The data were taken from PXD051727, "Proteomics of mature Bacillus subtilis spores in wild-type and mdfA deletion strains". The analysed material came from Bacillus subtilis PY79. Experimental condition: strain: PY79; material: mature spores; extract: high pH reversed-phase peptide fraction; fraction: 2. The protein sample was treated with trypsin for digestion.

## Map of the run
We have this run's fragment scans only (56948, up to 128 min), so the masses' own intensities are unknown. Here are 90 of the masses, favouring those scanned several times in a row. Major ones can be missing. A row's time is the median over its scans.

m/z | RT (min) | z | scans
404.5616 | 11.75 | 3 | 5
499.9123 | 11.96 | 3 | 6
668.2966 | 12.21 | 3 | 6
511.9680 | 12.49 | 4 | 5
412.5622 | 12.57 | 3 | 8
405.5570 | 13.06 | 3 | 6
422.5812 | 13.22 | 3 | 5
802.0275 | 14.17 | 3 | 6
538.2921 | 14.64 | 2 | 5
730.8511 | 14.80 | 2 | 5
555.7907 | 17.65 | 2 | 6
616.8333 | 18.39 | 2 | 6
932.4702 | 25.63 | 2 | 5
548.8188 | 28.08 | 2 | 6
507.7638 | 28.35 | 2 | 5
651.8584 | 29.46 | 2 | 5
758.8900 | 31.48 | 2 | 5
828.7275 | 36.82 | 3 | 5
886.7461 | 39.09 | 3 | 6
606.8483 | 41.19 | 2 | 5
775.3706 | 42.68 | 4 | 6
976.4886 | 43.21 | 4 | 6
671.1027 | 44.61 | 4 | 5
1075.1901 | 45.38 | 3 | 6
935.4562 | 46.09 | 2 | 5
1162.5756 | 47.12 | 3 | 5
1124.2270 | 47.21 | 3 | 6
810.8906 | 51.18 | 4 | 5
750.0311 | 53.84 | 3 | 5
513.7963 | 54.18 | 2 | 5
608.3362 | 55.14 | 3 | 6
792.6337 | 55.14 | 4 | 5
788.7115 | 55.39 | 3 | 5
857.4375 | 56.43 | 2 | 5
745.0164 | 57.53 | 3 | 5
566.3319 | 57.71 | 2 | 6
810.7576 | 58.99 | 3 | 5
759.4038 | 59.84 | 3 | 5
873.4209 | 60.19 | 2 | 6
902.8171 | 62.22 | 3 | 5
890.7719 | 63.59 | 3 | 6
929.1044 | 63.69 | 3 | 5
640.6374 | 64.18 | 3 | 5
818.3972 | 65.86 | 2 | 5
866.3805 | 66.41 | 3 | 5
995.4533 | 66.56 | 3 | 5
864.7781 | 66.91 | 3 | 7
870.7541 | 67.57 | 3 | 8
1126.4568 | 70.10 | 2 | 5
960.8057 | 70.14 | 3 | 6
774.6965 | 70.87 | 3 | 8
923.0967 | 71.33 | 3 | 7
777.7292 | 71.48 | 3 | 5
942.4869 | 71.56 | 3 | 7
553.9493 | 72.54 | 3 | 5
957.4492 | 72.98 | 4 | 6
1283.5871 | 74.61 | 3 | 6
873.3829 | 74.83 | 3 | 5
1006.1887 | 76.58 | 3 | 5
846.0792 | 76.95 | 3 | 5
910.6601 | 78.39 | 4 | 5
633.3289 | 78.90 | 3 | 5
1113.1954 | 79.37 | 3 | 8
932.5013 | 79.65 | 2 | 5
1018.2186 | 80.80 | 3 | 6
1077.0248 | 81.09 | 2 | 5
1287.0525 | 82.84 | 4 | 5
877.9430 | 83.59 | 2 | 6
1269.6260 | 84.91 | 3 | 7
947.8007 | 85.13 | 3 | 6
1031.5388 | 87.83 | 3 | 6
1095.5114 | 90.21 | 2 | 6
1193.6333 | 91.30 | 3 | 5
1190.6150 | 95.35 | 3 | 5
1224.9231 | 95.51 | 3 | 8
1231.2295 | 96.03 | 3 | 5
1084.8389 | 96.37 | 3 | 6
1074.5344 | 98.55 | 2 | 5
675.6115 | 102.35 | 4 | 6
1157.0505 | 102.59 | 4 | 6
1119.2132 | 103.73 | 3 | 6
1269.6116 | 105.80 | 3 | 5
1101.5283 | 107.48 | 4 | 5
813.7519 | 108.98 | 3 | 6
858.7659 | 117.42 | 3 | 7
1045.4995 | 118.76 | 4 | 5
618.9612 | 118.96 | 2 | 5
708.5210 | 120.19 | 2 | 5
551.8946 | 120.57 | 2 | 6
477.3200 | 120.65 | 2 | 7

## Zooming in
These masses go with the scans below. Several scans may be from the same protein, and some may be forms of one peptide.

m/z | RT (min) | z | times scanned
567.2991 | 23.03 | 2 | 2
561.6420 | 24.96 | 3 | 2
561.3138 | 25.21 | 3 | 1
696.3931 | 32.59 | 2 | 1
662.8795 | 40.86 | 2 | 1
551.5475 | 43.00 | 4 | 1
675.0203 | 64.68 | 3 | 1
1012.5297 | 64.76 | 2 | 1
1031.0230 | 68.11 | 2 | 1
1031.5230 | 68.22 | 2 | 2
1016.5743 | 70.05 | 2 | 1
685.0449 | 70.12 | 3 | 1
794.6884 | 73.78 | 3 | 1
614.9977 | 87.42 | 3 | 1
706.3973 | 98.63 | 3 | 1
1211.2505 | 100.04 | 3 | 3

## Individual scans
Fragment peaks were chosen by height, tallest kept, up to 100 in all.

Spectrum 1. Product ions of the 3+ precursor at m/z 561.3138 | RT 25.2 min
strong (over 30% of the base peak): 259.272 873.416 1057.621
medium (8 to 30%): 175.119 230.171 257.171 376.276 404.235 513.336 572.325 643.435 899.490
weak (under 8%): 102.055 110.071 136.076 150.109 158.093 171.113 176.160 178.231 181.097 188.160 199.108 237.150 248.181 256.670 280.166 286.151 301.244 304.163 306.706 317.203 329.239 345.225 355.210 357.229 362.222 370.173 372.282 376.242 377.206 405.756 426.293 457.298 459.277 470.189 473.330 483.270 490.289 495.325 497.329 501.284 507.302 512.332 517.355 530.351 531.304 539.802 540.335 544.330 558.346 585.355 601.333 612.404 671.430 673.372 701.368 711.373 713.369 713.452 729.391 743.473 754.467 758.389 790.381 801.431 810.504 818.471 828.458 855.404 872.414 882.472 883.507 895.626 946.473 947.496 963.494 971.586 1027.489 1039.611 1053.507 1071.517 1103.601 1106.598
Hits:
#1 [TMT6plex]-SSPAEGNPTVHK[TMT6plex], 99%
From: a variant or close relative of 2-oxoglutarate dehydrogenase E1 component (odhA, P23129)
Interpreted peaks: Imm-E 102.055 | Imm-H 110.071 | intact tag 230.171 | y2²⁺ 257.171 | y3²⁺ 306.706 | b1 317.203 | y4²⁺ 357.229 | internal GNPT 370.173 | a2 376.242 | y1 376.276 | b2 404.235 | y5²⁺ 405.756 | y2-H2O 495.325 | b3 501.284 | y2 513.336 | a4 544.330 | b4 572.325 | y3 612.404 | a5 673.372 | b5 701.368 | y4 713.452 | b6 758.389 | y5 810.504 | b7-NH3 855.404 | b9-NH3 1053.507

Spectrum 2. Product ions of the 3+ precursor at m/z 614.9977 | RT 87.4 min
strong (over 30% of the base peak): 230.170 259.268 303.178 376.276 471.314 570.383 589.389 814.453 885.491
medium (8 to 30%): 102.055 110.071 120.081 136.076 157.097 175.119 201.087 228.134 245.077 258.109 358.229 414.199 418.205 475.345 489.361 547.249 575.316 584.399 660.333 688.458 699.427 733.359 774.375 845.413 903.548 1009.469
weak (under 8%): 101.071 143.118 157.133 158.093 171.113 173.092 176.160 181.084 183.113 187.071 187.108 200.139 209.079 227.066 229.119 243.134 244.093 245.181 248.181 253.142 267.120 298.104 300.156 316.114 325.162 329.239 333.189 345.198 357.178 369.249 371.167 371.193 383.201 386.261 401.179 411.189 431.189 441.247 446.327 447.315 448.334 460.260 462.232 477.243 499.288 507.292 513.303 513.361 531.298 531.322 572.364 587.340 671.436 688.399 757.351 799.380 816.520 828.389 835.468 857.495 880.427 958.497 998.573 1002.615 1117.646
Hits:
#1 [TMT6plex]-QLVEDAIANLEN[Deamidated]GAR, 99%
From: Cystathionine gamma-synthase/O-acetylhomoserine (thiol)-lyase (metI, O31631)
Interpreted peaks: Imm-Q 101.071 | Imm-E 102.055 | y1-NH3 158.093 | y1 175.119 | intact tag 230.170 | internal N[Deamidated]GA 244.093 | internal EDA-H2O 298.104 | internal DAI 300.156 | y3 303.178 | internal EDA 316.114 | internal NLE 357.178 | b1 358.229 | internal DAIA 371.193 | y4-NH3 401.179 | y4 418.205 | b2 471.314 | y5 547.249 | b3 570.383 | y6 660.333 | b4 699.427 | y7-NH3 757.351 | y7 774.375 | b5 814.453 | y8-NH3 828.389 | y8 845.413 | a6 857.495 | b6 885.491 | y9 958.497 | b7 998.573

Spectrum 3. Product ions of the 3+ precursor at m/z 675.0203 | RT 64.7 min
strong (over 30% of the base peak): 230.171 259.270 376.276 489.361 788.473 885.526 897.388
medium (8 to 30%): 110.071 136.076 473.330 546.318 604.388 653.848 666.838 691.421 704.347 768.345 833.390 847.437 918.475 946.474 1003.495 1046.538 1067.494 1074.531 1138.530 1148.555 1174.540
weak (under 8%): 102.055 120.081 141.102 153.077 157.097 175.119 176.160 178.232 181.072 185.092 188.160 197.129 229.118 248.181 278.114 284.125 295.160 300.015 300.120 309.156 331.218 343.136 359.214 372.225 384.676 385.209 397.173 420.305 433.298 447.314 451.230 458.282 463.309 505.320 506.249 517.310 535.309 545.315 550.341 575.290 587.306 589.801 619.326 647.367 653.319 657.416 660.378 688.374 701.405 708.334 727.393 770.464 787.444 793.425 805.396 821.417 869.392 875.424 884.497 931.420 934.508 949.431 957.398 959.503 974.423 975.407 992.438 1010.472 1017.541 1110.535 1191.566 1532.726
Hits:
#1 [TMT6plex]-EM[Oxidation]FDELGAPPSDIK[TMT6plex], 99%
From: 2-oxoglutarate dehydrogenase E1 component (odhA, P23129)
Interpreted peaks: Imm-E 102.055 | Imm-F 120.081 | intact tag 230.171 | internal PSD 300.120 | a1 331.218 | b1 359.214 | y1 376.276 | internal PPSD 397.173 | y2 489.361 | b2 506.249 | y3 604.388 | b3 653.319 | y4 691.421 | b4-CH4SO 704.347 | b4 768.345 | y5-H2O 770.464 | y5 788.473 | b5-CH4SO 833.390 | a5 869.392 | y6 885.526 | b5 897.388 | b6-CH4SO 946.474 | b7-CH4SO 1003.495 | b6 1010.472 | b7 1067.494 | b8-CH4SO 1074.531 | a8 1110.535 | b8 1138.530

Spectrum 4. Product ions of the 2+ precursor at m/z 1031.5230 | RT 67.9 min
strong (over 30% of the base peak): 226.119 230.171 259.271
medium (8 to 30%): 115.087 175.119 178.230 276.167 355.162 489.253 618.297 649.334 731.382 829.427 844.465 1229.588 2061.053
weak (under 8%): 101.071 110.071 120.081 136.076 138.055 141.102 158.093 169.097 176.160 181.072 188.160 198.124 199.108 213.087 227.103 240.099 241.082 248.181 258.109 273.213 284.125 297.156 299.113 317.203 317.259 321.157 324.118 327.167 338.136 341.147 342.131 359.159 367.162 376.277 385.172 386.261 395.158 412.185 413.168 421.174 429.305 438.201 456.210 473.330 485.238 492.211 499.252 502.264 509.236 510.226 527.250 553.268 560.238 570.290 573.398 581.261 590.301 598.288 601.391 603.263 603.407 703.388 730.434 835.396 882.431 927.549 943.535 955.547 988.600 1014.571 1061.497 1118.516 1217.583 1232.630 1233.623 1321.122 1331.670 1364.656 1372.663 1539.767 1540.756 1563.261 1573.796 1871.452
Hits:
#1 [TMT6plex]-SGDELIVSSDLYGGTYR isolated at M+1, 99%
From: Cystathionine gamma-synthase/O-acetylhomoserine (thiol)-lyase (metI, O31631)
Interpreted peaks: Imm-Y 136.076 | y1-NH3 158.093 | y1 175.119 | intact tag 230.171 | b1 317.203 | y2-NH3 321.157 | b3 489.253 | a4 590.301 | b4 618.297 | a5 703.388 | b5 731.382 | y7 829.427 | b6 844.465 | b7 943.535 | y10 1118.516 | y11 1217.583 | b10 1232.630 | b10 iso1 1233.623 | precursor 2061.053

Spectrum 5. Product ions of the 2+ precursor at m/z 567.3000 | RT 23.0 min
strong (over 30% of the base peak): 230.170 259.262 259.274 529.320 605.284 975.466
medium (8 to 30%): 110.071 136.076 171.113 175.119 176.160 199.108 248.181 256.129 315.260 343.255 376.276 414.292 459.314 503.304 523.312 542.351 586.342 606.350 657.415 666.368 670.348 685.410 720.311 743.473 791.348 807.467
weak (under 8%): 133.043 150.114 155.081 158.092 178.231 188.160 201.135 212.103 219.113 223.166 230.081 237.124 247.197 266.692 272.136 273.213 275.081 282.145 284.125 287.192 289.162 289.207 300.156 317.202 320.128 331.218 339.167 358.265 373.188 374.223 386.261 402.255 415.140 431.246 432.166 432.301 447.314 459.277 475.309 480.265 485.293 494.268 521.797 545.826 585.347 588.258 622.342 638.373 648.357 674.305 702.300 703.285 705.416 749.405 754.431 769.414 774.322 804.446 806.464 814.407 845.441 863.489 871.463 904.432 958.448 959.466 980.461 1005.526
Hits:
#1 [TMT6plex]-IAN[Deamidated]GVC[Carbamidomethyl]NR, 99%
From: Cystathionine gamma-synthase/O-acetylhomoserine (thiol)-lyase (metI, O31631)
Interpreted peaks: Imm-C(cam) 133.043 | y1-NH3 158.092 | y1 175.119 | intact tag 230.170 | y2-NH3 272.136 | y2 289.162 | a1 315.260 | b1 343.255 | b2 414.292 | y3-NH3 432.166 | b3 529.320 | b4 586.342 | y5-NH3 588.258 | y5 605.284 | a5 657.415 | b5 685.410 | y6-NH3 703.285 | y6 720.311 | y7-NH3 774.322 | y7 791.348 | b6 845.441

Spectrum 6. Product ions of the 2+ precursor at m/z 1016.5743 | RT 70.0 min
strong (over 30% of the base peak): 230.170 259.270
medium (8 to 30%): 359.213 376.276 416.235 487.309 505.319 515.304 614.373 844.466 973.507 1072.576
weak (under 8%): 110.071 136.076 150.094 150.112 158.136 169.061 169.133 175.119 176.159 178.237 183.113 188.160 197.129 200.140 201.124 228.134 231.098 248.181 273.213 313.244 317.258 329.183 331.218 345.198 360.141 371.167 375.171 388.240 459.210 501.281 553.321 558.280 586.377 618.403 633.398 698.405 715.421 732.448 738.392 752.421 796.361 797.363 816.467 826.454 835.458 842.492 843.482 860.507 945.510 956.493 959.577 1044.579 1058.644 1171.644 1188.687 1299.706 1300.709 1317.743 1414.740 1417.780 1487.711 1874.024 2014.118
Hits:
#1 [TMT6plex]-EGVVTEEVVQNIEK[TMT6plex] isolated at M+1, 99%
From: 2-oxoglutarate dehydrogenase E1 component (odhA, P23129)
Interpreted peaks: internal VT-H2O 183.113 | internal VQ-CO 200.140 | internal VT 201.124 | internal VQ 228.134 | intact tag 230.170 | internal TE 231.098 | a1 331.218 | b1 359.213 | internal TEE 360.141 | y1 376.276 | a2 388.240 | b2 416.235 | internal VTEE 459.210 | a3 487.309 | y2 505.319 | b3 515.304 | a4 586.377 | b4 614.373 | y3 618.403 | b5 715.421 | y4 732.448 | a6 816.467 | b6-H2O 826.454 | y5-H2O 842.492 | y5-NH3 843.482 | b6 844.466 | y5 860.507 | a7 945.510 | y6 959.577 | b7 973.507 | a8 1044.579 | y7 1058.644 | b8 1072.576 | b9 1171.644 | b10 1299.706 | b10 iso1 1300.709 | y10 1417.780

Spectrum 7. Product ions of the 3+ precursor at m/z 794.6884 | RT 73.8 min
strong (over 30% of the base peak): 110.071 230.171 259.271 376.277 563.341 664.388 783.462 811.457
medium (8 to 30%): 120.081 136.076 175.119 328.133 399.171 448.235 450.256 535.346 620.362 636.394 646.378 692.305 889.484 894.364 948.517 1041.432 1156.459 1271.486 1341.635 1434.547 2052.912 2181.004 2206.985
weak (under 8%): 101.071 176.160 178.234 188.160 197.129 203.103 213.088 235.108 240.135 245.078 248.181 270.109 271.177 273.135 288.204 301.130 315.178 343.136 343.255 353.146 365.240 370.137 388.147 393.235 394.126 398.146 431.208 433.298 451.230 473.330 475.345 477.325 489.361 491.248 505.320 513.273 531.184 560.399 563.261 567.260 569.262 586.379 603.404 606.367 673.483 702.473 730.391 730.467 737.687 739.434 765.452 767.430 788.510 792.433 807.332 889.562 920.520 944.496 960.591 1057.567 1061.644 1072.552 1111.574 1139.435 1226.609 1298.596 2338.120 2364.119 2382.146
Hits:
#1 [TMT6plex]-YGLTFHYDDFSDEDC[Carbamidomethyl]LR, 99%
From: Cystathionine gamma-synthase/O-acetylhomoserine (thiol)-lyase (metI, O31631)
Interpreted peaks: Imm-H 110.071 | Imm-F 120.081 | Imm-Y 136.076 | y1 175.119 | intact tag 230.171 | internal FS 235.108 | internal DE 245.078 | y2-NH3 271.177 | internal HY-CO 273.135 | y2 288.204 | internal HY 301.130 | a1 365.240 | b1 393.235 | internal YDD 394.126 | y3-NH3 431.208 | y3 448.235 | b2 450.256 | internal HYDD 531.184 | a3 535.346 | y4 563.261 | b3 563.341 | a4 636.394 | b4-H2O 646.378 | b4 664.388 | y5 692.305 | a5 783.462 | y6 807.332 | b5 811.457 | y7 894.364 | a6 920.520 | b6 948.517 | y8 1041.432 | b7 1111.574 | y9-NH3 1139.435 | y9 1156.459 | b8 1226.609 | y10 1271.486 | b9 1341.635 | y11 1434.547

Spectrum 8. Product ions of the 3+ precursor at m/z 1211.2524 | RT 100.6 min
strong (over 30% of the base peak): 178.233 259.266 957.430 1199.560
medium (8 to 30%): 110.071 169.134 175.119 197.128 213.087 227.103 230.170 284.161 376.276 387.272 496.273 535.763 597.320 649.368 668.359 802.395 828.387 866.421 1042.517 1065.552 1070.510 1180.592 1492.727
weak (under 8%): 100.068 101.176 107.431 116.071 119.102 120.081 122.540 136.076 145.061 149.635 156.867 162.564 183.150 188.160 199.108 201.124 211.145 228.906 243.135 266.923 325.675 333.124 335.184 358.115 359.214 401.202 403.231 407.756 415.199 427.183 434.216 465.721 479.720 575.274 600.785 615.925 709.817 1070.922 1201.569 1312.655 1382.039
Hits:
#1 [TMT6plex]-EHTAC[Carbamidomethyl]EIELPEPVSN[Deamidated]GFPDVDTSIDFDVLR, 55%
#2 [TMT6plex]-EHTAC[Carbamidomethyl]EIELPEPVSNGFPDVDTSIDFDVLR isolated at M+1, 35%
Either deamidation, or the instrument picked a heavier isotope.
From: 2-oxoglutarate dehydrogenase E1 component (odhA, P23129)
Interpreted peaks (best match): Imm-H 110.071 | Imm-F 120.081 | internal PV-CO 169.134 | y1 175.119 | internal LP-CO 183.150 | internal PV 197.128 | internal PE-CO 199.108 | internal SI 201.124 | internal LP 211.145 | internal PD 213.087 | internal PE 227.103 | intact tag 230.170 | internal EI 243.135 | internal PVS 284.161 | b4-H2O²⁺ 325.675 | internal TAC[Carbamidomethyl] 333.124 | b1 359.214 | y3 387.272 | internal PDVD 427.183 | b2 496.273 | b7²⁺ 535.763 | b3 597.320 | y5 649.368 | b4 668.359 | b5 828.387 | b6 957.430 | a7 1042.517 | y9 1065.552 | b7 1070.510 | y10 1180.592 | b8 1199.560 | b9 1312.655

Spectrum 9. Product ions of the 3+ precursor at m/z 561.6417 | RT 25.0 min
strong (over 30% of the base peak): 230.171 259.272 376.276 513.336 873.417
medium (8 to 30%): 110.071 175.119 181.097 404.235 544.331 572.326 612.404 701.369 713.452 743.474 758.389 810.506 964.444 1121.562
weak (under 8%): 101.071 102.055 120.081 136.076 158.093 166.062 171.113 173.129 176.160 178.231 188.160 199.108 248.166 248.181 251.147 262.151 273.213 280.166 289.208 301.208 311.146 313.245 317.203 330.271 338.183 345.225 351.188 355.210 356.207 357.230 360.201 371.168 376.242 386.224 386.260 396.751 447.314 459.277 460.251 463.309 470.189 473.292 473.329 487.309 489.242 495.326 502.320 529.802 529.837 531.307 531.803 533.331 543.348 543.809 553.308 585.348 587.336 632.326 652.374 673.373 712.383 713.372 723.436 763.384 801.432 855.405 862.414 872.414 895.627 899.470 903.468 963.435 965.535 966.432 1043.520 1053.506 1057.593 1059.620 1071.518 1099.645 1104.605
Hits:
#1 [TMT6plex]-SSPAEGDPTVHK[TMT6plex], 99%
From: 2-oxoglutarate dehydrogenase E1 component (odhA, P23129)
Interpreted peaks: Imm-E 102.055 | Imm-H 110.071 | internal PT-CO 171.113 | internal PT-H2O 181.097 | internal PT 199.108 | intact tag 230.171 | a1 289.208 | b1 317.203 | internal TVH 338.183 | y4²⁺ 357.230 | a2 376.242 | y1 376.276 | b2-H2O 386.224 | y5-H2O²⁺ 396.751 | b2 404.235 | internal PAEGD 470.189 | a3 473.292 | y2-H2O 495.326 | y2 513.336 | a4 544.331 | b4 572.326 | y3 612.404 | a5 673.373 | b5 701.369 | y4 713.452 | b6 758.389 | y5 810.506 | b7-H2O 855.405 | b7 873.417 | y7-NH3 965.535 | a9 1043.520 | b9-H2O 1053.506 | b9 1071.518

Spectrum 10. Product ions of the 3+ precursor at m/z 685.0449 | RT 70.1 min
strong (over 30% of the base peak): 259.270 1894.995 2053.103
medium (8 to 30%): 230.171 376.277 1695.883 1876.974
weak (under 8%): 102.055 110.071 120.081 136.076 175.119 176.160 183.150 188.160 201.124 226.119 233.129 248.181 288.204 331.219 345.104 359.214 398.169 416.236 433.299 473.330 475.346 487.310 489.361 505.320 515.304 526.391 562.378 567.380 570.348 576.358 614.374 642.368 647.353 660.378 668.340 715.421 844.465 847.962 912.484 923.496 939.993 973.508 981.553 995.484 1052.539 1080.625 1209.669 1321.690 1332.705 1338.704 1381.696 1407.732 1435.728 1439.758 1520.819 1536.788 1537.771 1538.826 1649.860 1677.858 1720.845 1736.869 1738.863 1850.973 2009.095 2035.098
Hits: no peptide assigned

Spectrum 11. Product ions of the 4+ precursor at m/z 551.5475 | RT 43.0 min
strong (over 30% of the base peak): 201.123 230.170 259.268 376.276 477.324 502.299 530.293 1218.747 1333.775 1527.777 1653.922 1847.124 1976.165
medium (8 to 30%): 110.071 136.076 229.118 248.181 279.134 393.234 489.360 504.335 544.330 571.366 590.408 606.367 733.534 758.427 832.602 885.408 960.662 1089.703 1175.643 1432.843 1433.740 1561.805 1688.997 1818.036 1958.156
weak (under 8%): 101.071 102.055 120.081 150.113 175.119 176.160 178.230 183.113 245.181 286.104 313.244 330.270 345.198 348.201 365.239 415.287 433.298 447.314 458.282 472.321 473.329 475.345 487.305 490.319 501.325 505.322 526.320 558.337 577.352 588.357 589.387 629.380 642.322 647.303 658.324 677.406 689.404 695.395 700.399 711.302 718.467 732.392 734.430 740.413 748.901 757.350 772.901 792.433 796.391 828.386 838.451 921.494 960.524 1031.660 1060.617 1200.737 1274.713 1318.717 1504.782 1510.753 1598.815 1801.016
Hits:
#1 [TMT6plex]-YHLGANRELQDAETK[TMT6plex], 90%
From: 2-oxoglutarate dehydrogenase E1 component (odhA, P23129)
Interpreted peaks: Imm-Q 101.071 | Imm-E 102.055 | Imm-H 110.071 | Imm-Y 136.076 | intact tag 230.170 | a1 365.239 | y1 376.276 | b1 393.234 | y2 477.324 | a2 502.299 | b2 530.293 | y3-H2O 588.357 | y3 606.367 | y4 677.406 | b4 700.399 | y5 792.433 | y9 1318.717

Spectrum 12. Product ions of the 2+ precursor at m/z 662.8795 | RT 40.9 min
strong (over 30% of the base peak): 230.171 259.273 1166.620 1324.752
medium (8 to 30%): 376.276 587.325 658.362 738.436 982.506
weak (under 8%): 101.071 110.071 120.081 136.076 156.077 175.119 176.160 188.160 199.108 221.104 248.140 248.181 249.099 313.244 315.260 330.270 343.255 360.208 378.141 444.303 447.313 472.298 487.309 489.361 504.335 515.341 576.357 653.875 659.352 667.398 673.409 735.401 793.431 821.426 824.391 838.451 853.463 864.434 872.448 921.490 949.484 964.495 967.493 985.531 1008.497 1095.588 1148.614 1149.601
Hits:
#1 [TMT6plex]-IEDAYQK[TMT6plex], 99%
From: 2-oxoglutarate dehydrogenase E1 component (odhA, P23129)
Interpreted peaks: Imm-Q 101.071 | Imm-Y 136.076 | intact tag 230.171 | a1 315.260 | b1 343.255 | y1 376.276 | a2 444.303 | b2 472.298 | y2-NH3 487.309 | y2 504.335 | b3 587.325 | precursor-H2O²⁺ 653.875 | b4 658.362 | y3 667.398 | y4 738.436 | a5 793.431 | b5 821.426 | y5 853.463 | a6 921.490 | b6 949.484 | y6-H2O 964.495 | y6 982.506 | precursor 1324.752

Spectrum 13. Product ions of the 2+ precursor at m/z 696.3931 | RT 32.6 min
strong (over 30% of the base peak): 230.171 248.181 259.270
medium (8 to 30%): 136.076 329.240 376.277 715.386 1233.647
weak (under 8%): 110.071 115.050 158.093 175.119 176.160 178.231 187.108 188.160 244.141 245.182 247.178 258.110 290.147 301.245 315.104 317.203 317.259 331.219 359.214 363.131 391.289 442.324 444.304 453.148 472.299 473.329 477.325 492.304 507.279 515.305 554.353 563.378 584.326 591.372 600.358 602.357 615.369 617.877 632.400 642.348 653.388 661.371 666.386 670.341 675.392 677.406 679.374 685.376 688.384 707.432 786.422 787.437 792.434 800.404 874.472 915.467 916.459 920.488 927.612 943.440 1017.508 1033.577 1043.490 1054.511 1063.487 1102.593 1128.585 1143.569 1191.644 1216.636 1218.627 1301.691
Compared with scan 11, this peptide measures about 811.39 Da lighter. Shared peaks include scan 11's y1, y2, y4 and y5.
Hits:
#1 [TMT6plex]-ELQDAETK[TMT6plex], 90%
From: 2-oxoglutarate dehydrogenase E1 component (odhA, P23129)
Interpreted peaks: intact tag 230.171 | a1 331.219 | b1 359.214 | y1 376.277 | a2 444.304 | b2 472.299 | y2 477.325 | b3 600.358 | y4 677.406 | b4 715.386 | b5 786.422 | y5 792.434 | b6 915.467 | y6 920.488 | y7 1033.577

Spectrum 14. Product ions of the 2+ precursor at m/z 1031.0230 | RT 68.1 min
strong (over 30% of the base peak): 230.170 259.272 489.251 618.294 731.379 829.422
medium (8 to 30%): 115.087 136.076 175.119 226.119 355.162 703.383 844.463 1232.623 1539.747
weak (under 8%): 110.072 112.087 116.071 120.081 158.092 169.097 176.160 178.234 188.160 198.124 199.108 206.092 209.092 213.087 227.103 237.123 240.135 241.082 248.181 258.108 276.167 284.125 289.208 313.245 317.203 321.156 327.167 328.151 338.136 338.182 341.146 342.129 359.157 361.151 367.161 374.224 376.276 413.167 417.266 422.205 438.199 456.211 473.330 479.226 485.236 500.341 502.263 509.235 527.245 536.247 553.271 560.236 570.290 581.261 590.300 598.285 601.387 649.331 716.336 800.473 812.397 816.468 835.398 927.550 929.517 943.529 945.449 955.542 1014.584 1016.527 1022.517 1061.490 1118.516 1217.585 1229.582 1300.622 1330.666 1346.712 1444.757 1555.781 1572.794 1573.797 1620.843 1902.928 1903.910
Hits:
#1 [TMT6plex]-SGDELIVSSDLYGGTYR, 99%
From: Cystathionine gamma-synthase/O-acetylhomoserine (thiol)-lyase (metI, O31631)
Interpreted peaks: Imm-R-NH3 112.087 | Imm-Y 136.076 | y1-NH3 158.092 | y1 175.119 | intact tag 230.170 | a1 289.208 | b1 317.203 | y2-NH3 321.156 | y2 338.182 | b2 374.224 | y3-NH3 422.205 | y4-NH3 479.226 | b3 489.251 | y5-NH3 536.247 | y5 553.271 | a4 590.300 | b4 618.294 | a5 703.383 | y6 716.336 | b5 731.379 | y7-NH3 812.397 | a6 816.468 | y7 829.422 | b6 844.463 | b7 943.529 | precursor-NH3²⁺ 1022.517 | y10 1118.516 | y11 1217.585 | b10 1232.623 | y12 1330.666 | y14-NH3 1555.781 | y14 1572.794

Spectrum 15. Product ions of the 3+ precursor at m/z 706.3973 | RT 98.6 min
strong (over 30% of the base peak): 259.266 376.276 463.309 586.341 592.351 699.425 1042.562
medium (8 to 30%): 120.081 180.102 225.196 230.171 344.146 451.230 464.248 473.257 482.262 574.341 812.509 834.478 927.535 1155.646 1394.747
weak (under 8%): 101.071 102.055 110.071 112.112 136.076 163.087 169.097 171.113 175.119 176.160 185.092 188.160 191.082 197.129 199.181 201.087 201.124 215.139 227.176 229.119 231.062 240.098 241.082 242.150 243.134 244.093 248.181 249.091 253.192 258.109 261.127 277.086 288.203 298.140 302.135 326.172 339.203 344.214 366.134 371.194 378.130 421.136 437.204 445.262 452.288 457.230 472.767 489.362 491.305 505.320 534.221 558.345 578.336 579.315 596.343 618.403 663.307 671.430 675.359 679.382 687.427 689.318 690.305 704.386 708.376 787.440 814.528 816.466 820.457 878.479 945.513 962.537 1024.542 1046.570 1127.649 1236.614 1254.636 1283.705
Hits:
#1 [TMT6plex]-NELLLDDLQELESK[TMT6plex], 99%
From: Uncharacterized protein YydD (yydD, Q45598)
Interpreted peaks: Imm-Q 101.071 | Imm-E 102.055 | internal LL-CO 199.181 | internal LD-CO 201.124 | internal EL-CO 215.139 | internal LL 227.176 | internal LD 229.119 | intact tag 230.171 | internal DD 231.062 | internal QE-H2O 240.098 | internal LQ 242.150 | internal EL 243.134 | internal QE 258.109 | internal LDD 344.146 | b1 344.214 | internal LQE 371.194 | y1 376.276 | a2 445.262 | internal LLDD 457.230 | y2 463.309 | y6-H2O²⁺ 472.767 | b2 473.257 | a3 558.345 | y3-H2O 574.341 | b3 586.341 | y3 592.351 | a4 671.430 | y4-H2O 687.427 | b4 699.425 | b5 812.509 | y5-H2O 816.466 | y5 834.478 | y13-H2O²⁺ 878.479 | b6 927.535 | y6-NH3 945.513 | y6 962.537 | b7 1042.562 | a8 1127.649 | b8 1155.646 | b9 1283.705 | b10-H2O 1394.747

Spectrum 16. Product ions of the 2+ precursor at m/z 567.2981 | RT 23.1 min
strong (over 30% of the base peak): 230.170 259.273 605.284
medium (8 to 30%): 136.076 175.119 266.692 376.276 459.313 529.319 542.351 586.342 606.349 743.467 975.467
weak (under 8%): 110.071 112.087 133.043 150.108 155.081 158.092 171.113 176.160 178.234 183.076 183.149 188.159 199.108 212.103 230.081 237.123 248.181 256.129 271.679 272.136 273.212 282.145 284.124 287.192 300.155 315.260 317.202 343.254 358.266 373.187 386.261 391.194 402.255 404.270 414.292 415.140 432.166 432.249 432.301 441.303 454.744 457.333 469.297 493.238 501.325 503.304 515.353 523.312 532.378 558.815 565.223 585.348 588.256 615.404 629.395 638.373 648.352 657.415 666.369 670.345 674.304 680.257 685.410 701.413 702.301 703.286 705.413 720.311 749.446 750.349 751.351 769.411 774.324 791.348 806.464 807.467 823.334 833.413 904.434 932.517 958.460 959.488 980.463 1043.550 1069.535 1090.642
Same precursor as scan 5 and at about the same time. The peaks in common include that scan's b2, b3, b4, b5, y1, y5, y6 and y7.
Hits:
#1 [TMT6plex]-IAN[Deamidated]GVC[Carbamidomethyl]NR, 99%
From: Cystathionine gamma-synthase/O-acetylhomoserine (thiol)-lyase (metI, O31631)
Interpreted peaks: Imm-R-NH3 112.087 | Imm-C(cam) 133.043 | y1-NH3 158.092 | y1 175.119 | intact tag 230.170 | y2-NH3 272.136 | a1 315.260 | b1 343.254 | b2 414.292 | y3-NH3 432.166 | a3 501.325 | b3 529.319 | b4 586.342 | y5-NH3 588.256 | y5 605.284 | a5 657.415 | b5 685.410 | y6-NH3 703.286 | y6 720.311 | y7-NH3 774.324 | y7 791.348 | b7 959.488

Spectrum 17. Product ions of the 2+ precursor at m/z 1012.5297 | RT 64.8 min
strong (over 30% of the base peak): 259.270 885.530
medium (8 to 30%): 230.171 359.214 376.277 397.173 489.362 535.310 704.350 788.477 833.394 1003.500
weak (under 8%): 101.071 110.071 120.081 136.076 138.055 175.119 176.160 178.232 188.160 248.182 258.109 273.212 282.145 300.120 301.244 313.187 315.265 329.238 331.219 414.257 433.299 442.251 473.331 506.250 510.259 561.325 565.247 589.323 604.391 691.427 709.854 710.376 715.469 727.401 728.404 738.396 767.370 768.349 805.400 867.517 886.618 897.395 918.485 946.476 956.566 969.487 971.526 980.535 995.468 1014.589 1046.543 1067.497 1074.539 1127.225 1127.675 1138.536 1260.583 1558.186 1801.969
Hits:
#1 [TMT6plex]-EM[Oxidation]FDELGAPPSDIK[TMT6plex] isolated at M+1, 99%
From: 2-oxoglutarate dehydrogenase E1 component (odhA, P23129)
Interpreted peaks: Imm-F 120.081 | intact tag 230.171 | internal PPS 282.145 | internal PSD 300.120 | a1 331.219 | b1 359.214 | y1 376.277 | internal PPSD 397.173 | b2-CH4SO 442.251 | y2 489.362 | b2 506.250 | internal PPSDI 510.259 | b3-CH4SO 589.323 | y3 604.391 | y4 691.427 | b4-CH4SO 704.350 | b4 768.349 | y5 788.477 | b5-CH4SO 833.394 | y6-H2O 867.517 | y6 885.530 | b5 897.395 | b6-CH4SO 946.476 | y7 956.566 | b7-CH4SO 1003.500 | b7 1067.497 | b8-CH4SO 1074.539 | b8 1138.536

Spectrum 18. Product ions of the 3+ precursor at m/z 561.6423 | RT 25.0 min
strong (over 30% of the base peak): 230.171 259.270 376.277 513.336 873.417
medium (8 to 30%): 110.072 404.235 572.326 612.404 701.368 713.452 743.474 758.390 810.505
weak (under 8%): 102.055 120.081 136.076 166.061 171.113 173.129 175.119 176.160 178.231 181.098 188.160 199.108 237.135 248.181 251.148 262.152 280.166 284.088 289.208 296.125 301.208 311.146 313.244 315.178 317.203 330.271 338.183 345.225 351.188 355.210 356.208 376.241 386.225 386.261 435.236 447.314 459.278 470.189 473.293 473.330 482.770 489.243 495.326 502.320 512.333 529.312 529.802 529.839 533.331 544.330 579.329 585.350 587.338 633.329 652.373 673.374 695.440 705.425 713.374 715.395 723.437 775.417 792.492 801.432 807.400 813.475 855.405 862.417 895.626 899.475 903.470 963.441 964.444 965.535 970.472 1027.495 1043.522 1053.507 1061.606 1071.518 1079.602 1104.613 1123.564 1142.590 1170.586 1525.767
Same precursor as scan 9 and at about the same time. Shared peaks include scan 9's b6, b7, b9, y1, y2, y3, y4 and y5.
Hits:
#1 [TMT6plex]-SSPAEGDPTVHK[TMT6plex], 99%
From: 2-oxoglutarate dehydrogenase E1 component (odhA, P23129)
Interpreted peaks: Imm-E 102.055 | Imm-H 110.072 | internal PT-CO 171.113 | internal PT-H2O 181.098 | internal PT 199.108 | intact tag 230.171 | internal VH 237.135 | a1 289.208 | b1 317.203 | internal TVH 338.183 | a2 376.241 | y1 376.277 | b2-H2O 386.225 | b2 404.235 | internal PTVH 435.236 | internal PAEGD 470.189 | a3 473.293 | y2-H2O 495.326 | y2 513.336 | a4 544.330 | b4 572.326 | y3 612.404 | a5 673.374 | y4-H2O 695.440 | b5 701.368 | y4 713.452 | b6 758.390 | y5-H2O 792.492 | y5 810.505 | b7-H2O 855.405 | b7 873.417 | y7-NH3 965.535 | b8 970.472 | a9 1043.522 | b9-H2O 1053.507 | b9 1071.518 | a10 1142.590 | b10 1170.586
Probably mixed in: [TMT6plex]-ATGAGQQDQAEVDPNK[TMT6plex]R [z=4] - y1 175.119 | b3 459.278 | b5 587.338 | b6 715.395 | y4 743.474

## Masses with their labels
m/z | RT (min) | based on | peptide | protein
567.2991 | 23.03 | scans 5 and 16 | [TMT6plex]-IAN[Deamidated]GVC[Carbamidomethyl]NR | metI
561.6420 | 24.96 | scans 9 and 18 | [TMT6plex]-SSPAEGDPTVHK[TMT6plex] | odhA
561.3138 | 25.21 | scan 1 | [TMT6plex]-SSPAEGNPTVHK[TMT6plex] | a variant or close relative of odhA
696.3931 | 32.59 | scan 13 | [TMT6plex]-ELQDAETK[TMT6plex] | odhA
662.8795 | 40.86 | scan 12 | [TMT6plex]-IEDAYQK[TMT6plex] | odhA
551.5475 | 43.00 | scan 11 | [TMT6plex]-YHLGANRELQDAETK[TMT6plex] | odhA
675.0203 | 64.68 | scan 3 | [TMT6plex]-EM[Oxidation]FDELGAPPSDIK[TMT6plex] | odhA
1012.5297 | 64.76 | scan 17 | [TMT6plex]-EM[Oxidation]FDELGAPPSDIK[TMT6plex] isolated at M+1 | odhA
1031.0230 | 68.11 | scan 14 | [TMT6plex]-SGDELIVSSDLYGGTYR | metI
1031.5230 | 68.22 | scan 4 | [TMT6plex]-SGDELIVSSDLYGGTYR isolated at M+1 | metI
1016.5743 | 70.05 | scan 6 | [TMT6plex]-EGVVTEEVVQNIEK[TMT6plex] isolated at M+1 | odhA
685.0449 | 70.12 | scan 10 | unknown | -
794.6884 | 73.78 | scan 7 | [TMT6plex]-YGLTFHYDDFSDEDC[Carbamidomethyl]LR | metI
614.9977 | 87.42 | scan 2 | [TMT6plex]-QLVEDAIANLEN[Deamidated]GAR | metI
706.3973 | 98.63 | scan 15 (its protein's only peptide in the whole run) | [TMT6plex]-NELLLDDLQELESK[TMT6plex] | yydD (rests on one peptide)
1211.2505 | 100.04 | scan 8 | [TMT6plex]-EHTAC[Carbamidomethyl]EIELPEPVSN[Deamidated]GFPDVDTSIDFDVLR (uncertain) | odhA

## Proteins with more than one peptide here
- Scans 1, 3, 6, 8, 9, 11, 12, 13, 17 and 18: 8 peptides of 2-oxoglutarate dehydrogenase E1 component (odhA, P23129) or of its close relatives.
- Scans 2, 4, 5, 7, 14 and 16: 4 peptides of Cystathionine gamma-synthase/O-acetylhomoserine (thiol)-lyase (metI, O31631). These scans cover residues 55-69, 89-105, 114-130 and 333-340 of its 373 residues.